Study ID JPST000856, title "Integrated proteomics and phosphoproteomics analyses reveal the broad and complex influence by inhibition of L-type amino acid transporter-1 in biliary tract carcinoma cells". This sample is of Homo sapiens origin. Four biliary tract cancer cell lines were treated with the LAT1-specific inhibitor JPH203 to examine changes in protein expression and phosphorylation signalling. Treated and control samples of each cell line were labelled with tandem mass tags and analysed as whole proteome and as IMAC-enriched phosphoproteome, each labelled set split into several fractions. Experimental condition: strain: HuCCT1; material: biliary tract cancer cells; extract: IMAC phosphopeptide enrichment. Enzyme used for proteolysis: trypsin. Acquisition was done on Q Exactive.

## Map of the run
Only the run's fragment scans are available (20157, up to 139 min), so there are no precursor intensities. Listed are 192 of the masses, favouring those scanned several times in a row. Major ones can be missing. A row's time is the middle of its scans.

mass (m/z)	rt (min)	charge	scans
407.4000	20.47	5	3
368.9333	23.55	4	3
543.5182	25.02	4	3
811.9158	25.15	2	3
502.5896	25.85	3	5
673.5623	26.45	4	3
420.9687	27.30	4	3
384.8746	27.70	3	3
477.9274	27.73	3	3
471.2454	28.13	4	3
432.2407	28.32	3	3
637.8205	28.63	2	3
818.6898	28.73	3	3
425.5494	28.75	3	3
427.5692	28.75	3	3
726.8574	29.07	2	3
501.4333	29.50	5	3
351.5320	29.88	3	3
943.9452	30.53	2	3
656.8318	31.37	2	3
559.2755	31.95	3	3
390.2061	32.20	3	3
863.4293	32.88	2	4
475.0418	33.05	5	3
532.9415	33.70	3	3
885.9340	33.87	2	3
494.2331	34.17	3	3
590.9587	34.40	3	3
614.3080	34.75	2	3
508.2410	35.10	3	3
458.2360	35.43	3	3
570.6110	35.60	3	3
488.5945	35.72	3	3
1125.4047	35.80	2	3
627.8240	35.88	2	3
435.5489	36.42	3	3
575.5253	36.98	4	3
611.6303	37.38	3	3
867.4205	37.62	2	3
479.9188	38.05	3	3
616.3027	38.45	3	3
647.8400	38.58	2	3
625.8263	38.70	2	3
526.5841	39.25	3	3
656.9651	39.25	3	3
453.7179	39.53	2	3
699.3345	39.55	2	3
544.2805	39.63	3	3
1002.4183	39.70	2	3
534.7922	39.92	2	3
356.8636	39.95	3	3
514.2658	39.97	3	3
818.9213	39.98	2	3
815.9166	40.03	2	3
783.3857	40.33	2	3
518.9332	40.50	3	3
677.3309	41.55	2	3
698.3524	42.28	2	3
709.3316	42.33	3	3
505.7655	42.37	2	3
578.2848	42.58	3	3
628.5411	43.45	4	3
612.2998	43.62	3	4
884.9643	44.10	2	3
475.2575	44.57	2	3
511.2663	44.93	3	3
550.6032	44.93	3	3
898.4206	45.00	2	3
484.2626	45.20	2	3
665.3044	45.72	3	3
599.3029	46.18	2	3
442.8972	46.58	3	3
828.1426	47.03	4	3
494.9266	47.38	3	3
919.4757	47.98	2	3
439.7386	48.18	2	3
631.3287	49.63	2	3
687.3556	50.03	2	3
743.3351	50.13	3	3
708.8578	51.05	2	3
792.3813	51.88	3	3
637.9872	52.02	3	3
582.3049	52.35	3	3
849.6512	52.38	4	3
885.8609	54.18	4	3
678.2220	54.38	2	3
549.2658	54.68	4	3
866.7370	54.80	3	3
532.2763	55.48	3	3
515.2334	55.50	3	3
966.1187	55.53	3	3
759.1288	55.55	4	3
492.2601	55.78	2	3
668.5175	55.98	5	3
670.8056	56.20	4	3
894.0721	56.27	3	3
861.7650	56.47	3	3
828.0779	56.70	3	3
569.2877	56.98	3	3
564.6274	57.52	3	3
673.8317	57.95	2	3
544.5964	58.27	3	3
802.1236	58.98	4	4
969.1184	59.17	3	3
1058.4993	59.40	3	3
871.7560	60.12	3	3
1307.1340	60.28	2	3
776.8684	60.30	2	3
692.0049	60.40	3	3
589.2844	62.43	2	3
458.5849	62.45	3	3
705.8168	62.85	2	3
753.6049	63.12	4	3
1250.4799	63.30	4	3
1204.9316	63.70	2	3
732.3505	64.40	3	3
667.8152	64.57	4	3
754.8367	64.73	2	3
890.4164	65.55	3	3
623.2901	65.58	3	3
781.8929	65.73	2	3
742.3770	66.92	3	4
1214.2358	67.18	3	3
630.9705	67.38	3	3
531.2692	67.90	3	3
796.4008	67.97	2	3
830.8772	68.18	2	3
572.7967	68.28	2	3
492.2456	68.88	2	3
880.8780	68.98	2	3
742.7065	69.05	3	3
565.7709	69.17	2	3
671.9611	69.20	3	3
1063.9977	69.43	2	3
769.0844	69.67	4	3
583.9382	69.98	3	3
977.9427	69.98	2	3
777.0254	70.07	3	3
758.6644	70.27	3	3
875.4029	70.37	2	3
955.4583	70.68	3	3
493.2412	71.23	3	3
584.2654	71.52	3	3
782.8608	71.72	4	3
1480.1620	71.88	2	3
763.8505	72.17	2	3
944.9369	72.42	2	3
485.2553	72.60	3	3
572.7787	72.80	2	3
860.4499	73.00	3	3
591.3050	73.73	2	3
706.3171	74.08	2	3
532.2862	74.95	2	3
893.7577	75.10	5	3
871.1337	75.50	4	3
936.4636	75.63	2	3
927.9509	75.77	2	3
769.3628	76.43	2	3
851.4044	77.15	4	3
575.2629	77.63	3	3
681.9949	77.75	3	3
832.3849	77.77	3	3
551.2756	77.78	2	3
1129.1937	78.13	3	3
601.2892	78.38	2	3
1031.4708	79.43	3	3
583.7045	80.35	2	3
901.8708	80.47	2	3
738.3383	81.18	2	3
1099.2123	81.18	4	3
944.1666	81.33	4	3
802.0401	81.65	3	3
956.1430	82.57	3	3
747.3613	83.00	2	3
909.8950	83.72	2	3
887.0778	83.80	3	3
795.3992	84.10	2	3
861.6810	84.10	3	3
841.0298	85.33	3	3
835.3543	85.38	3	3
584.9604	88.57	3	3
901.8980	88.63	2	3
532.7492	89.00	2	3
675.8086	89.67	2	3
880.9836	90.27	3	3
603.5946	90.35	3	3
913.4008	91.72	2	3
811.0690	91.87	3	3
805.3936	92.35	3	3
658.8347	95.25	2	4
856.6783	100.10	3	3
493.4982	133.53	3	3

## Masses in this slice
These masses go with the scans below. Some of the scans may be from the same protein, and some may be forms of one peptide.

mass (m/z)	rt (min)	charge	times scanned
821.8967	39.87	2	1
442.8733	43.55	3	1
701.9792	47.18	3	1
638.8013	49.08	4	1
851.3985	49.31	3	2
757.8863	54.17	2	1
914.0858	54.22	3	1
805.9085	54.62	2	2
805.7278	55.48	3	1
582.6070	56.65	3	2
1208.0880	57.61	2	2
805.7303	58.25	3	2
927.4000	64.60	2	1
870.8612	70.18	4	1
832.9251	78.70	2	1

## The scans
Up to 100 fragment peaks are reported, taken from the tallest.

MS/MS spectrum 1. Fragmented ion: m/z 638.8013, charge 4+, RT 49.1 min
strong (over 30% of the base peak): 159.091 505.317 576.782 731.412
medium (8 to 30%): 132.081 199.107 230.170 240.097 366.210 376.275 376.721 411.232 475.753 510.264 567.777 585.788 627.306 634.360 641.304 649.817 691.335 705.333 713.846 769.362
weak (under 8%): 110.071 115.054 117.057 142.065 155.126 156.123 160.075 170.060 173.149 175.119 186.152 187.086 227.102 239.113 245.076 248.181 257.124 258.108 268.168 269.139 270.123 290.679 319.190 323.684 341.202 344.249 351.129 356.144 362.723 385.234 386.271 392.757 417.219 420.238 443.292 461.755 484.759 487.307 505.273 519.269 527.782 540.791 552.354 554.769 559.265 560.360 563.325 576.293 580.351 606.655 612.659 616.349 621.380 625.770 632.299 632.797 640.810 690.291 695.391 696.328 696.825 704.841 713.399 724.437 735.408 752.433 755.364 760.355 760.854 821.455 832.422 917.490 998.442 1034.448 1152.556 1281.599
Assignments: imm(H) = 110.071, imm(W) = 159.091, internal-PE-CO = 199.107, internal-PE = 227.102, whole tag = 230.170, internal-HT = 239.113, internal-EQ-H2O = 240.097, internal-DE = 245.076, internal-QQ = 257.124, internal-EQ = 258.108, b3^2 = 290.679, b4^2 = 341.202, internal-PEE = 356.144, y4^2 = 366.210, y1 = 376.275, b5^2 = 376.721, b1 = 386.271, b6-H3PO4^2 = 411.232, b2 = 443.292, b7-H3PO4^2 = 475.753, y2-H2O = 487.307, y2 = 505.317, b8-H3PO4^2 = 519.269, a3 = 552.354, b3-NH3 = 563.325, b9-H3PO4^2 = 576.782, b3 = 580.351, y3-H2O = 616.349, b9^2 = 625.770, y3 = 634.360, b10-H3PO4^2 = 641.304, b10^2 = 690.291, b11-H3PO4^2 = 705.333, y4-H2O = 713.399, a5 = 724.437, y4 = 731.412, b5-NH3 = 735.408, b5 = 752.433, b12-H3PO4^2 = 769.362, b6-H3PO4 = 821.455, y5 = 917.490, b9-H3PO4 = 1152.556, b10-H3PO4 = 1281.599
Candidates:
#1 (tmt)-RGHTAS(ph)ESDEQQWPEEK(tmt) [0.80]
#2 (tmt)-RGHTASES(ph)DEQQWPEEK(tmt) [0.15]
From: Sister chromatid cohesion protein PDS5 homolog B (PDS5B, Q9NTI5)

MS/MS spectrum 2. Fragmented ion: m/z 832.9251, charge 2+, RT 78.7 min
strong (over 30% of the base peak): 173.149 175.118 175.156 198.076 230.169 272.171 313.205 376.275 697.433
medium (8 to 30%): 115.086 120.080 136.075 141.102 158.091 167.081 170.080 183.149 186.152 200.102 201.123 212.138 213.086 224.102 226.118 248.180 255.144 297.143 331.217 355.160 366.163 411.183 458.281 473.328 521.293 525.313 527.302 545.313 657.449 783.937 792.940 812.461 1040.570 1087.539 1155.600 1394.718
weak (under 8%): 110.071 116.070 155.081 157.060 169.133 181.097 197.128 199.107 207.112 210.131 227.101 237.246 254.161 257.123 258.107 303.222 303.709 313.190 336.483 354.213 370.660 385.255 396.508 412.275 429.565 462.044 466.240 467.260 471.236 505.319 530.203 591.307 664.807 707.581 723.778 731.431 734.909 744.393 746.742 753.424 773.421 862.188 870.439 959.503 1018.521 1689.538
Assignments: y1-NH3 = 158.091, y1 = 175.118, whole tag = 230.169, y2-H2O = 254.161, y2-NH3 = 255.144, y2 = 272.171, y3 = 385.255, b1 = 411.183, b2-H3PO4 = 412.275, b3-H3PO4 = 527.302, y6 = 697.433, parent-H3PO4^2 = 783.937, y7 = 812.461, b6-H3PO4 = 870.439, y9 = 1040.570, y10 = 1155.600
Candidates:
#1 (tmt)-T(ph)VDIDDAQILPR [0.99]
From: Ral GTPase-activating protein subunit alpha-1 (RALGAPA1, Q6GYQ0)

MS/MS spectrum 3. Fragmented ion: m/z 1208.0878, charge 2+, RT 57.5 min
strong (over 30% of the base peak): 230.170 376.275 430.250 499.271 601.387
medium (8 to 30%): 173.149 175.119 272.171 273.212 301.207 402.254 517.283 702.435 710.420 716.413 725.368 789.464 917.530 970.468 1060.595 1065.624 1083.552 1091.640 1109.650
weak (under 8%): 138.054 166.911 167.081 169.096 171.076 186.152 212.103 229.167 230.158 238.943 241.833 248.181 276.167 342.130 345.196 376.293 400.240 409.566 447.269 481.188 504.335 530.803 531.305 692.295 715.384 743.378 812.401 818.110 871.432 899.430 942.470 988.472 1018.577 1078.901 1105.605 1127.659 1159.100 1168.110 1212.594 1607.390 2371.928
Assignments: whole tag = 230.170, a1 = 273.212, b1 = 301.207, y1 = 376.275, a2 = 402.254, b2 = 430.250, b3-H2O = 499.271, y2 = 504.335, b3 = 517.283, y3 = 601.387, y4 = 702.435, a5 = 715.384, b5-H2O = 725.368, b5 = 743.378, y5 = 789.464, b6-H3PO4 = 812.401, b7-H3PO4 = 899.430, y6 = 917.530, b8-H3PO4 = 970.468, y7 = 1018.577, b9-H3PO4 = 1083.552, y8 = 1105.605, parent-H3PO4^2 = 1159.100, b10-H3PO4 = 1212.594
Candidates:
#1 (tmt)-AESPES(ph)SAIESTQSTPQK(tmt) [0.65]
#2 (tmt)-AESPESS(ph)AIESTQSTPQK(tmt) [0.30]
From: Sister chromatid cohesion protein PDS5 homolog B (PDS5B, Q9NTI5)

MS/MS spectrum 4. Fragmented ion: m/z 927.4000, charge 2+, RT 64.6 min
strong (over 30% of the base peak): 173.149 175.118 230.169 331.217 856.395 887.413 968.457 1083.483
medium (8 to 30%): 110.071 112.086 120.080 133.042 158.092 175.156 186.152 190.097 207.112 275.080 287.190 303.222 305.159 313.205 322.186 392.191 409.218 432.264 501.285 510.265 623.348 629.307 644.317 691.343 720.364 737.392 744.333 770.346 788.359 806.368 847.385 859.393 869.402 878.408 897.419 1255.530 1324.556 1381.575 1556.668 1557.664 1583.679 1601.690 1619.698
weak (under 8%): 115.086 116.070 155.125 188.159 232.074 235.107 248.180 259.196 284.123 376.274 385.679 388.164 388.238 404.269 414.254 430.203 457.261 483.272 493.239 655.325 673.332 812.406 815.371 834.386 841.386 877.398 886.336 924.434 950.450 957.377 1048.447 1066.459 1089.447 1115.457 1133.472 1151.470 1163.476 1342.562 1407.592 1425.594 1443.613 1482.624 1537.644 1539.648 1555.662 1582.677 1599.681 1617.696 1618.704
Assignments: imm(R-NH3) = 112.086, imm(F) = 120.080, imm(C(cam)) = 133.042, y1-NH3 = 158.092, y1 = 175.118, internal-SF-CO = 207.112, whole tag = 230.169, internal-AC(cam) = 232.074, internal-SF = 235.107, internal-C(cam)N = 275.080, a1 = 303.222, y2-NH3 = 305.159, y2 = 322.186, b1 = 331.217, internal-C(cam)NL = 388.164, y3-NH3 = 392.191, a2 = 404.269, y3 = 409.218, b2-H2O = 414.254, b2 = 432.264, y4-NH3 = 493.239, b3-H3PO4 = 501.285, y4 = 510.265, y5 = 623.348, b5-H3PO4 = 673.332, y6-NH3 = 720.364, y6 = 737.392, b6-H3PO4 = 788.359, b7-H3PO4 = 859.393, parent-H3PO4^2 = 878.408, b6 = 886.336, y7 = 897.419, y8-H2O = 950.450, b7 = 957.377, y8 = 968.457, y9-NH3 = 1066.459, y9 = 1083.483, b9-H3PO4 = 1133.472, y11 = 1255.530, y12-H3PO4 = 1324.556, y13-H3PO4 = 1425.594
Candidates:
#1 (tmt)-TTS(ph)GDDAC(cam)NLTSFR [0.95]
From: Dedicator of cytokinesis protein 7 (DOCK7, Q96N67)

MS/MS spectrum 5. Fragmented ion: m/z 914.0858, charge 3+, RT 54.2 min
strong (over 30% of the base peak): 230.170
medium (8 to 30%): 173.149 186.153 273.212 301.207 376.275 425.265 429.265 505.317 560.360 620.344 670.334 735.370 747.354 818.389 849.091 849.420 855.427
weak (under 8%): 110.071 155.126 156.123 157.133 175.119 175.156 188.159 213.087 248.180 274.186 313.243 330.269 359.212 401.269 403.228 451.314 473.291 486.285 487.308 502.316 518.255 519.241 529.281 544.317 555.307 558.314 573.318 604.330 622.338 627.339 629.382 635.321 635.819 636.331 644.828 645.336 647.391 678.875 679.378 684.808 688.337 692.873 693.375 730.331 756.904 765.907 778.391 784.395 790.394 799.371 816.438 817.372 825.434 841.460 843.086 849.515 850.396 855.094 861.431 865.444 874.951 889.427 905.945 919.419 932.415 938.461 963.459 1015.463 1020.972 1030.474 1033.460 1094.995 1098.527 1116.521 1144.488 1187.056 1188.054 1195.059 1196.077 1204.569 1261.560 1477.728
Assignments: y1 = 175.119, whole tag = 230.170, y2 = 274.186, y3 = 403.228, y4 = 518.255, b8-H3PO4^2 = 529.281, b10-H3PO4^2 = 635.321, b10-H3PO4^2 13C = 635.819, y6 = 730.331, b12-H3PO4^2 = 735.370, y7 = 817.372, y16^2 = 850.396, y9 = 1015.463, y10 = 1116.521
Candidates:
#1 (tmt)-SRSLSNS(ph)NPDISGTPTSPDDEVR [0.55]
#2 (tmt)-SRSLS(ph)NSNPDISGTPTSPDDEVR [0.20]
#3 (tmt)-SRS(ph)LSNSNPDISGTPTSPDDEVR [0.05]
#4 (tmt)-S(ph)RSLSNSNPDISGTPTSPDDEVR [0.05]
From: Dedicator of cytokinesis protein 7 (DOCK7, Q96N67)

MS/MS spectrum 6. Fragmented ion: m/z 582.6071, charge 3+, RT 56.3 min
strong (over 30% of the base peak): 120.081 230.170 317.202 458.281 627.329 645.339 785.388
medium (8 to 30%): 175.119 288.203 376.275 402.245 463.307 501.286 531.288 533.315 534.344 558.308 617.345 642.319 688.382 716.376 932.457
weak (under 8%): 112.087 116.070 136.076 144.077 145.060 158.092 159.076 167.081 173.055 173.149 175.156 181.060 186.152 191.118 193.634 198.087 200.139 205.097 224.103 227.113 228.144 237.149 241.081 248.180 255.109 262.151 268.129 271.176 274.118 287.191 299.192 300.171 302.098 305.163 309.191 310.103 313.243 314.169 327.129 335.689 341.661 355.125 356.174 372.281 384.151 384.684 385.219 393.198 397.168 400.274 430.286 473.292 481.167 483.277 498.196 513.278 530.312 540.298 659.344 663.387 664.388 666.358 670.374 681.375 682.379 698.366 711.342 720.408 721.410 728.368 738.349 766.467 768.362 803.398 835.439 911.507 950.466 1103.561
Assignments: imm(R-NH3) = 112.087, imm(F) = 120.081, internal-SG = 145.060, y1-NH3 = 158.092, internal-SA = 159.076, y1 = 175.119, internal-FG = 205.097, whole tag = 230.170, y2-NH3 = 271.176, y2 = 288.203, b1 = 317.202, y3-NH3 = 385.219, y7-H3PO4^2 = 393.198, y3 = 402.245, a3 = 473.292, b3-H2O = 483.277, b3 = 501.286, y4-H2O = 513.278, a4 = 530.312, y4 = 531.288, b4-H2O = 540.298, b4 = 558.308, a5 = 617.345, b5-H2O = 627.329, y5-NH3 = 642.319, b5 = 645.339, y5 = 659.344, a6 = 688.382, b6-H2O = 698.366, b6 = 716.376, y6-H3PO4 = 728.368, y7-H3PO4 = 785.388, y8-H3PO4 = 932.457
Candidates:
#1 (tmt)-SPSGSAFGS(ph)QENLR [0.99]
From: Dedicator of cytokinesis protein 7 (DOCK7, Q96N67)

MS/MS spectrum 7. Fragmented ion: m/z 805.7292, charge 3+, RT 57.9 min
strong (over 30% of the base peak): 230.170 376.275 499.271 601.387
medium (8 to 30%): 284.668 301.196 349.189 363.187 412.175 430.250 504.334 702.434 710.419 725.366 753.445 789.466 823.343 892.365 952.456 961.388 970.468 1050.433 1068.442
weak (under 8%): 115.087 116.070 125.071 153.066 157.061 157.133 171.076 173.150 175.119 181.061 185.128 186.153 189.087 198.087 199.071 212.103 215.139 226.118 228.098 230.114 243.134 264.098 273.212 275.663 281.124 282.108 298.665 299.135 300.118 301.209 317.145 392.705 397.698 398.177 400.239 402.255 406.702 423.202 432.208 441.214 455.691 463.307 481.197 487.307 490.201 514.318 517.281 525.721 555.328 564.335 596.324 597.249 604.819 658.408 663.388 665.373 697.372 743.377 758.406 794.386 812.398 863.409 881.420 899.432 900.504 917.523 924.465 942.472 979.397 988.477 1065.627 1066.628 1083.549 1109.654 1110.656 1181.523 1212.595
Assignments: internal-AI-CO = 157.133, internal-ST-H2O = 171.076, internal-AI = 185.128, internal-ST = 189.087, internal-TQ-H2O = 212.103, internal-IE-CO = 215.139, internal-PQ = 226.118, internal-TQ = 230.114, whole tag = 230.170, internal-IE = 243.134, a1 = 273.212, internal-STQ-H2O = 299.135, y3^2 = 301.196, b1 = 301.209, internal-STQ = 317.145, y1 = 376.275, a2 = 402.255, b2 = 430.250, y2-NH3 = 487.307, b3-H3PO4 = 499.271, y2 = 504.334, b4-H3PO4 = 596.324, b3 = 597.249, y3 = 601.387, y4 = 702.434, b5-H3PO4 = 725.366, y5 = 789.466, b6-H3PO4 = 812.398, b5 = 823.343, b6-H2O = 892.365, b7-H3PO4 = 899.432, y6-NH3 = 900.504, y6 = 917.523, b8-H3PO4 = 970.468, b7-H2O = 979.397, b8-H2O = 1050.433, b8 = 1068.442, b9-H3PO4 = 1083.549, b9 = 1181.523, b10-H3PO4 = 1212.595
Candidates:
#1 (tmt)-AES(ph)PESSAIESTQSTPQK(tmt) [0.99]
From: Sister chromatid cohesion protein PDS5 homolog B (PDS5B, Q9NTI5)

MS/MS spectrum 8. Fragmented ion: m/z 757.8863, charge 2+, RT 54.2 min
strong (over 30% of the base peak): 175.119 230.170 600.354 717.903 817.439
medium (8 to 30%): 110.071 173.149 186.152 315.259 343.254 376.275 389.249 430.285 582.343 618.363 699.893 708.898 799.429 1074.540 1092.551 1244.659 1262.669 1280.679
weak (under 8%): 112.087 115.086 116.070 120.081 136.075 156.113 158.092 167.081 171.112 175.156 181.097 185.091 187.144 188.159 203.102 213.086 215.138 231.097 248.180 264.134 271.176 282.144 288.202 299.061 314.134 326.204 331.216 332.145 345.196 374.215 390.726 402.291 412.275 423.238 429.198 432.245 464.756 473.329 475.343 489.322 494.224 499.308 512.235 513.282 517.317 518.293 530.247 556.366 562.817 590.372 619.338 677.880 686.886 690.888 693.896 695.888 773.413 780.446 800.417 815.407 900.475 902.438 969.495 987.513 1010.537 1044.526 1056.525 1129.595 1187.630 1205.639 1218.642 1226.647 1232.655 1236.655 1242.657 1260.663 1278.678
Assignments: imm(R-NH3) = 112.087, y1-NH3 = 158.092, y1 = 175.119, whole tag = 230.170, y2-NH3 = 271.176, y2 = 288.202, internal-TTE-H2O = 314.134, a1 = 315.259, internal-TTE = 332.145, b1 = 343.254, y3 = 389.249, a2 = 402.291, b2-H2O = 412.275, internal-PTTE = 429.198, b2 = 430.285, a3 = 489.322, b3-H2O = 499.308, b3 = 517.317, y4 = 518.293, internal-PTTET = 530.247, b4-H3PO4 = 600.354, y5 = 619.338, parent-H3PO4^2 = 708.898, y7-H2O = 799.429, y7-NH3 = 800.417, y7 = 817.439, y8-H3PO4 = 900.475, y9-H3PO4 = 987.513, y10-H3PO4 = 1074.540, b9-H3PO4 = 1129.595
Candidates:
#1 (tmt)-ISST(ph)PTTETIR [0.98]
From: ATPase family AAA domain-containing protein 5 (ATAD5, Q96QE3)

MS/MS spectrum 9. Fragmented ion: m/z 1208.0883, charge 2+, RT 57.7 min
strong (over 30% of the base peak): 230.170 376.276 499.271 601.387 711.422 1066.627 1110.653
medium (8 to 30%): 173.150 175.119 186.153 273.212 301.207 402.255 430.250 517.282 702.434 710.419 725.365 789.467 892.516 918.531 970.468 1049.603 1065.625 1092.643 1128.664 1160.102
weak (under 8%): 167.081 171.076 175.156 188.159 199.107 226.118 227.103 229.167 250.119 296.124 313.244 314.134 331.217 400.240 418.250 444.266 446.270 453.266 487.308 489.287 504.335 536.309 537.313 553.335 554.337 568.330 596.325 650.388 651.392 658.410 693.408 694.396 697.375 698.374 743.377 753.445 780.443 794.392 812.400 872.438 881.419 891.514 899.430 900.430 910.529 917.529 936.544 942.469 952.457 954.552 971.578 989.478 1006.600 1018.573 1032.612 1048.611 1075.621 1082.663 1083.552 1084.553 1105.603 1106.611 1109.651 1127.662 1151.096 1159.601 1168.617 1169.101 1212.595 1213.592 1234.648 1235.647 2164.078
Same neutral mass as scan 7, in a different charge state and at about the same time. A modification may sit on another residue here, which would move the fragments between the two sites. Recurring here: that scan's b1, b2, y1, y2, y3, y4, y5 and y6.
Assignments: whole tag = 230.170, a1 = 273.212, internal-ESP-H2O = 296.124, b1 = 301.207, internal-ESP = 314.134, y1 = 376.276, a2 = 402.255, b2 = 430.250, y2-NH3 = 487.308, a3 = 489.287, b3-H2O = 499.271, y2 = 504.335, b3 = 517.282, b4-H2O = 596.325, y3 = 601.387, y4 = 702.434, b5-H2O = 725.365, b5 = 743.377, y5 = 789.467, b6-H3PO4 = 812.400, b7-H3PO4 = 899.430, b7-H3PO4 13C = 900.430, y6 = 917.529, b8-H3PO4 = 970.468, y7 = 1018.573, b9-H3PO4 = 1083.552, b9-H3PO4 13C = 1084.553, y8 = 1105.603, y8 13C = 1106.611, b10-H3PO4 = 1212.595, b10-H3PO4 13C = 1213.592, y9 = 1234.648, y9 13C = 1235.647
Candidates:
#1 (tmt)-AESPES(ph)SAIESTQSTPQK(tmt) [0.65]
#2 (tmt)-AESPESS(ph)AIESTQSTPQK(tmt) [0.30]
From: Sister chromatid cohesion protein PDS5 homolog B (PDS5B, Q9NTI5)

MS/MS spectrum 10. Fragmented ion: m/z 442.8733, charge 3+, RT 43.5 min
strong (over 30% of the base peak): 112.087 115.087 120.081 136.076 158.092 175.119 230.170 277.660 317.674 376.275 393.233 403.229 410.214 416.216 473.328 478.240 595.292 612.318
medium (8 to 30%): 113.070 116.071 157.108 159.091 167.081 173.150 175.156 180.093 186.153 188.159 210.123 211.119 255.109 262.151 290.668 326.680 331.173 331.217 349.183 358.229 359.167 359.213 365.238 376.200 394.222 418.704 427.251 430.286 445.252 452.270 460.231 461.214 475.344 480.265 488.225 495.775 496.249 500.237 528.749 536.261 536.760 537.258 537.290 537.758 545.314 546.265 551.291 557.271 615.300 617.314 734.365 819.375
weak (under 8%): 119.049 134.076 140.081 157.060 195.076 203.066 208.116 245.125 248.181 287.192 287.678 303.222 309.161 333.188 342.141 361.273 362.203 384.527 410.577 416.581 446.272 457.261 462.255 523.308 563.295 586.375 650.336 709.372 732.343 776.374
Assignments: imm(R-NH3) = 112.087, imm(F) = 120.081, imm(Y) = 136.076, y1-H2O = 157.108, y1-NH3 = 158.092, y1 = 175.119, whole tag = 230.170, y2-NH3 = 245.125, y2 = 262.151, y5-H3PO4^2 = 317.674, y3-H3PO4 = 331.173, internal-SDR = 359.167, a1 = 365.238, b4^2 = 376.200, b1 = 393.233, parent-H3PO4^3 = 410.214, y7-H3PO4^2 = 418.704, a2 = 452.270, b2-H2O = 462.255, y4-H3PO4 = 478.240, b2 = 480.265, b3 = 595.292, b4-NH3 = 734.365
Candidates:
#1 (tmt)-YSDRFS(ph)SR [0.95]
From: Serine/arginine-rich splicing factor 5 (SRSF5, Q13243)

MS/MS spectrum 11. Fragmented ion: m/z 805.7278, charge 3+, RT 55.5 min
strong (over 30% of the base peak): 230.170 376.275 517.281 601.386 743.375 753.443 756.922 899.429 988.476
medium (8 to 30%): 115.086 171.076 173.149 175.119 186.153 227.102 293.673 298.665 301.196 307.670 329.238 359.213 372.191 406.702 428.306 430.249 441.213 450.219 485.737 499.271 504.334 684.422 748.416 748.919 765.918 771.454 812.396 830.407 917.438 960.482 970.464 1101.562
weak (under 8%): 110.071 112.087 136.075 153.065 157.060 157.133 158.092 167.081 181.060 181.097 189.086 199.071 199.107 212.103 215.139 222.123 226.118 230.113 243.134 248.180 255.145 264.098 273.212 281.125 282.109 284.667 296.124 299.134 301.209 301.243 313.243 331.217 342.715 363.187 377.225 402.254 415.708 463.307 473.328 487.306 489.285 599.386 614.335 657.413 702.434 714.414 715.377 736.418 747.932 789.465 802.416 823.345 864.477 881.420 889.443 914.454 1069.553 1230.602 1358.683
Assignments: internal-ST-H2O = 171.076, internal-ST = 189.086, internal-PE-CO = 199.107, internal-TQ-H2O = 212.103, internal-IE-CO = 215.139, internal-PQ = 226.118, internal-PE = 227.102, internal-TQ = 230.113, whole tag = 230.170, internal-IE = 243.134, a1 = 273.212, y3^2 = 301.196, b1 = 301.209, y4-H3PO4^2 = 342.715, y1 = 376.275, a2 = 402.254, b2 = 430.249, y2-NH3 = 487.306, a3 = 489.285, b3-H2O = 499.271, y2 = 504.334, b3 = 517.281, y3 = 601.386, b4 = 614.335, y4-H3PO4 = 684.422, a5 = 715.377, b5 = 743.375, y5-H3PO4 = 771.454, a6 = 802.416, b6-H2O = 812.396, b6 = 830.407, a7 = 889.443, b7-H2O = 899.429, b7 = 917.438, a8 = 960.482, b8-H2O = 970.464, b8 = 988.476, b9 = 1101.562, b10 = 1230.602
Candidates:
#1 (tmt)-AESPESSAIESTQST(ph)PQK(tmt) [0.45]
#2 (tmt)-AESPESSAIES(ph)TQSTPQK(tmt) [0.25]
#3 (tmt)-AESPESSAIEST(ph)QSTPQK(tmt) [0.20]
#4 (tmt)-AESPESSAIESTQS(ph)TPQK(tmt) [0.05]
From: Sister chromatid cohesion protein PDS5 homolog B (PDS5B, Q9NTI5)

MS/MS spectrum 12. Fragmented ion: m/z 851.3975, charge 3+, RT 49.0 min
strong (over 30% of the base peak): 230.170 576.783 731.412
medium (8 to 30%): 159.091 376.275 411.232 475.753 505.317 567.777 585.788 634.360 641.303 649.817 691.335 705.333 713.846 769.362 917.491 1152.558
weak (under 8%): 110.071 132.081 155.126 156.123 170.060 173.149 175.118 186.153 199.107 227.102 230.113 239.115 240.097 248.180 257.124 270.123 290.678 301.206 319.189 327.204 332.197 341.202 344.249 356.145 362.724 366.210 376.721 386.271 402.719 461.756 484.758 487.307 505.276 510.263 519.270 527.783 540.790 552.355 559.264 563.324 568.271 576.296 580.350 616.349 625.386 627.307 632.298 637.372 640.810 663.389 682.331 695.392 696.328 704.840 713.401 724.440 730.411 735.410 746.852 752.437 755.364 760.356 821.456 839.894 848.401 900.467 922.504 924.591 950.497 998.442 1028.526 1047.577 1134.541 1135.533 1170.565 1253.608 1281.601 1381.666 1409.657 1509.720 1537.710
Assignments: imm(H) = 110.071, imm(W) = 159.091, internal-PE-CO = 199.107, internal-PE = 227.102, whole tag = 230.170, internal-HT = 239.115, internal-QQ = 257.124, b3^2 = 290.678, b4-H2O^2 = 332.197, b4^2 = 341.202, internal-PEE = 356.145, y4^2 = 366.210, y1 = 376.275, b5^2 = 376.721, b1 = 386.271, b6-H3PO4^2 = 411.232, b7-H3PO4^2 = 475.753, y2-H2O = 487.307, y2 = 505.317, b8-H3PO4^2 = 519.270, a3 = 552.355, b3-NH3 = 563.324, b9-H3PO4^2 = 576.783, b3 = 580.350, y3-H2O = 616.349, y3 = 634.360, b10-H3PO4^2 = 641.303, b4-H2O = 663.389, b11-H3PO4^2 = 705.333, y4-H2O = 713.401, a5 = 724.440, y4 = 731.412, b5-NH3 = 735.410, b5 = 752.437, b12-H3PO4^2 = 769.362, b6-H3PO4 = 821.456, y5-NH3 = 900.467, y5 = 917.491, b7-H3PO4 = 950.497, y6-NH3 = 1028.526, b9-H3PO4 = 1152.558, b10-H3PO4 = 1281.601, b11-H3PO4 = 1409.657, b12-H3PO4 = 1537.710
Candidates:
#1 (tmt)-RGHTAS(ph)ESDEQQWPEEK(tmt) [0.95]
From: Sister chromatid cohesion protein PDS5 homolog B (PDS5B, Q9NTI5)

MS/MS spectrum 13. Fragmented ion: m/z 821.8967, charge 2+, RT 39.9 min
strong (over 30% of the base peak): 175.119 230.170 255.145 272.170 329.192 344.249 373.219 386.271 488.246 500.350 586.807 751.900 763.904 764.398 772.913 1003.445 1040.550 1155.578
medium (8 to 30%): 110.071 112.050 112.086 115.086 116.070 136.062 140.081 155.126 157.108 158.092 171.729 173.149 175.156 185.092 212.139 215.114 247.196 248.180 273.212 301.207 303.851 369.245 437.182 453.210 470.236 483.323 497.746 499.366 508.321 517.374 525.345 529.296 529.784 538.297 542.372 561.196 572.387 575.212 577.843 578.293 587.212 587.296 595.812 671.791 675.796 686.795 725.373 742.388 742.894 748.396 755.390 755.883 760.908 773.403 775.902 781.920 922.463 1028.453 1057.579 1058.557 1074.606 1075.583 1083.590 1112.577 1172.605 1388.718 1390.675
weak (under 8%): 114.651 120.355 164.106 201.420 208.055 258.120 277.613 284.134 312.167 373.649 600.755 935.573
Assignments: imm(R-NH3) = 112.086, y1-H2O = 157.108, y1-NH3 = 158.092, y1 = 175.119, whole tag = 230.170, y2-NH3 = 255.145, y2 = 272.170, y3 = 373.219, b1 = 386.271, y4-H2O = 470.236, y4 = 488.246, b2-NH3 = 525.345, b7-H3PO4^2 = 529.296, b2 = 542.372, b8-H3PO4^2 = 586.807, parent-H3PO4^2 = 772.913, y9-H3PO4 = 1003.445, b7-H3PO4 = 1057.579, b8-H3PO4 = 1172.605
Candidates:
#1 (tmt)-RRS(ph)MSIDDTPR [0.50]
#2 (tmt)-RRSMS(ph)IDDTPR [0.45]
#3 (tmt)-RRSMSIDDT(ph)PR [0.05]
From: Dedicator of cytokinesis protein 7 (DOCK7, Q96N67)

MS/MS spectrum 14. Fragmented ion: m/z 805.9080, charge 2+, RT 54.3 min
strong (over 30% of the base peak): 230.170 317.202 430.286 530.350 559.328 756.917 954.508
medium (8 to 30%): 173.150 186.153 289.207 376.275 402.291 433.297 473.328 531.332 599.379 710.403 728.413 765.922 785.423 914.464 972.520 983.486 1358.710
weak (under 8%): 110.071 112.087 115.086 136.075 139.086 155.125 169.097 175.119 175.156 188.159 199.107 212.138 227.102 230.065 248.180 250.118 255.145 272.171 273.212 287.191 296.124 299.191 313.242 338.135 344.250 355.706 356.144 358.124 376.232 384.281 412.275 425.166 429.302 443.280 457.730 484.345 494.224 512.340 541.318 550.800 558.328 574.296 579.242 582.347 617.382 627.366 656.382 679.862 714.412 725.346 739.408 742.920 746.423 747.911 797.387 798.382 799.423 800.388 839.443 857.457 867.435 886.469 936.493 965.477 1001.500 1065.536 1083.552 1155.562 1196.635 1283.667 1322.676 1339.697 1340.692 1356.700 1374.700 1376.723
Assignments: internal-EP-CO = 199.107, internal-EP = 227.102, whole tag = 230.170, a1 = 289.207, b1 = 317.202, internal-EPE-H2O = 338.135, internal-EPE = 356.144, y1 = 376.275, a2 = 402.291, b2-H2O = 412.275, b2 = 430.286, y2 = 433.297, y3-H2O = 512.340, y3 = 530.350, a3 = 531.332, b3-H2O = 541.318, b3 = 559.328, b4 = 656.382, y5-H3PO4 = 728.413, parent-H3PO4^2 = 756.917, b5 = 785.423, parent-NH3^2 = 797.387, y6-H3PO4 = 857.457, a6 = 886.469, b6 = 914.464, y7-H3PO4 = 954.508, b7-H3PO4 = 983.486, y8-H3PO4 = 1083.552, y9-H3PO4 = 1196.635
Candidates:
#1 (tmt)-SLEPEES(ph)PGK(tmt) [0.99]
From: PHD finger protein 20 (PHF20, Q9BVI0)

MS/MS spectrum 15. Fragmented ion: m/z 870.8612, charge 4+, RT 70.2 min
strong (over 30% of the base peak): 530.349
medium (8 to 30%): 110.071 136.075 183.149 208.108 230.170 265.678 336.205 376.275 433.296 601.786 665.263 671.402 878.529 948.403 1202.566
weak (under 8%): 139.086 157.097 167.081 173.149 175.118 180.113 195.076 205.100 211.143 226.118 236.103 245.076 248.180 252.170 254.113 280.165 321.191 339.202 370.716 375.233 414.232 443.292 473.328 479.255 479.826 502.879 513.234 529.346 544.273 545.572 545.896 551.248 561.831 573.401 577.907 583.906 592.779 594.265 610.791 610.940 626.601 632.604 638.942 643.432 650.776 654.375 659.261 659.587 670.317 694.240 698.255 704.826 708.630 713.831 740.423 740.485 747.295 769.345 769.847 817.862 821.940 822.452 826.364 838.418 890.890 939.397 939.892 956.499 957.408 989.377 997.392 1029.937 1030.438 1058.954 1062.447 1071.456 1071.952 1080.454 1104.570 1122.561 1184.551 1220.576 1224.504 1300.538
Assignments: imm(H) = 110.071, imm(Y) = 136.075, internal-PL-CO = 183.149, internal-PL = 211.143, whole tag = 230.170, internal-ED = 245.076, y3^2 = 265.678, b4^2 = 336.205, b5-H3PO4^2 = 370.716, y1 = 376.275, b6-H3PO4^2 = 414.232, y2 = 433.296, b2 = 443.292, y3 = 530.349, b8-H3PO4^2 = 544.273, y8-H2O^2 = 594.265, b9-H3PO4^2 = 601.786, y4 = 643.432, b9^2 = 650.776, b4-NH3 = 654.375, b10-H3PO4^2 = 670.317, b4 = 671.402, b11-H3PO4^2 = 713.831, b5-H3PO4 = 740.423, y5 = 740.485, b7-H3PO4 = 956.499, b15-H3PO4^2 = 957.408, b15-H2O^2 = 997.392, b9-H3PO4 = 1202.566, b9 = 1300.538
Candidates:
#1 (tmt)-GRLDS(ph)SEMDHSENEDYTMS(ph)S(ph)PLPGK(tmt) [0.25]
#2 (tmt)-GRLDS(ph)SEMDHSENEDYT(ph)MSS(ph)PLPGK(tmt) [0.15]
#3 (tmt)-GRLDS(ph)SEMDHSENEDY(ph)TMSS(ph)PLPGK(tmt) [0.15]
#4 (tmt)-GRLDS(ph)SEMDHS(ph)ENEDYTMSS(ph)PLPGK(tmt) [0.10]
From: Sister chromatid cohesion protein PDS5 homolog B (PDS5B, Q9NTI5), if the peptide is right

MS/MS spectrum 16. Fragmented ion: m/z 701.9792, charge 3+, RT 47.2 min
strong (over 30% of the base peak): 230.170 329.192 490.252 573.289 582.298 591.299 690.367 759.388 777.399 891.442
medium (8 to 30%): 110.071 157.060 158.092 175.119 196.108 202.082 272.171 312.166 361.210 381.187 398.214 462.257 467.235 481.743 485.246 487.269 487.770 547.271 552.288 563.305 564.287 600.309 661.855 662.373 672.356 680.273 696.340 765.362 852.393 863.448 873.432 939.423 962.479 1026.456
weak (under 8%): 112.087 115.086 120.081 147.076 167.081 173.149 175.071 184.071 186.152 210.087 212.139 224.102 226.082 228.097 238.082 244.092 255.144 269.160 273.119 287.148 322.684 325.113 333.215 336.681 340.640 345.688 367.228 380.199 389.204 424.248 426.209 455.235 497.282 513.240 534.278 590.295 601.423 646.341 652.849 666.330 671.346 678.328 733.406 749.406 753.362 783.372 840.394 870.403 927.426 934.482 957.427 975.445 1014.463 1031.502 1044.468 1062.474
Assignments: imm(R-NH3) = 112.087, internal-SS-CO = 147.076, internal-SS-H2O = 157.060, y1-NH3 = 158.092, internal-SS = 175.071, y1 = 175.119, internal-SN-H2O = 184.071, internal-SN = 202.082, whole tag = 230.170, internal-SNA = 273.119, y3-NH3 = 312.166, y3 = 329.192, a1 = 333.215, y6^2 = 340.640, b1 = 361.210, y4-H3PO4 = 398.214, a2 = 462.257, y5-H3PO4 = 485.246, b2 = 490.252, a3 = 563.305, b3-H2O = 573.289, y6-H3PO4 = 582.298, b3 = 591.299, a4 = 662.373, b4-H2O = 672.356, y6 = 680.273, b4 = 690.367, y7-H3PO4 = 696.340, a5 = 749.406, b5-H2O = 759.388, b5 = 777.399, y8-H3PO4 = 783.372, a6 = 863.448, y9-H3PO4 = 870.403, b6-H2O = 873.432, b6 = 891.442, a7 = 934.482, y10-H3PO4 = 957.427, b7 = 962.479, b8-H2O = 1031.502, y11-H3PO4 = 1044.468
Candidates:
#1 (tmt)-METVSNASSSSNPSS(ph)PGR [0.98]
From: Sister chromatid cohesion protein PDS5 homolog B (PDS5B, Q9NTI5)

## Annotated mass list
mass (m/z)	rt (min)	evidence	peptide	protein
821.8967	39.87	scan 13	(tmt)-RRS(ph)MSIDDTPR (site uncertain)	DOCK7
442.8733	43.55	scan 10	(tmt)-YSDRFS(ph)SR	SRSF5
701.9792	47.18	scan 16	(tmt)-METVSNASSSSNPSS(ph)PGR	PDS5B
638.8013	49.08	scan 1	(tmt)-RGHTAS(ph)ESDEQQWPEEK(tmt) (site uncertain)	PDS5B
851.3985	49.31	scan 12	(tmt)-RGHTAS(ph)ESDEQQWPEEK(tmt)	PDS5B
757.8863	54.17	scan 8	(tmt)-ISST(ph)PTTETIR	ATAD5
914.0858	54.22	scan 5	(tmt)-SRSLSNS(ph)NPDISGTPTSPDDEVR (site uncertain)	DOCK7
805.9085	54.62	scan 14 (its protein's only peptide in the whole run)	(tmt)-SLEPEES(ph)PGK(tmt)	PHF20 (rests on one peptide)
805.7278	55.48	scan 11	(tmt)-AESPESSAIESTQST(ph)PQK(tmt) (site uncertain)	PDS5B
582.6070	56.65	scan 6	(tmt)-SPSGSAFGS(ph)QENLR	DOCK7
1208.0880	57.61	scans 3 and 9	(tmt)-AESPES(ph)SAIESTQSTPQK(tmt) (site uncertain)	PDS5B
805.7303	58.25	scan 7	(tmt)-AES(ph)PESSAIESTQSTPQK(tmt)	PDS5B
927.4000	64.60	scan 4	(tmt)-TTS(ph)GDDAC(cam)NLTSFR	DOCK7
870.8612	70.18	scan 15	(tmt)-GRLDS(ph)SEMDHSENEDYTMS(ph)S(ph)PLPGK(tmt) (only a guess)	PDS5B, if the peptide is right
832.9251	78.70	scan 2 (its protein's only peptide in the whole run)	(tmt)-T(ph)VDIDDAQILPR	RALGAPA1 (rests on one peptide)

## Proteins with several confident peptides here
- Scans 1, 3, 7, 9, 11, 12 and 16: 3 peptides of Sister chromatid cohesion protein PDS5 homolog B (PDS5B, Q9NTI5). These scans cover residues 1152-1169, 1252-1268 and 1356-1373 of its 1447 residues. Scan 15 may belong here too.
- Scans 4, 5, 6 and 13: 4 peptides of Dedicator of cytokinesis protein 7 (DOCK7, Q96N67). These scans cover residues 178-188, 450-463, 894-916 and 1430-1443 of its 2140 residues.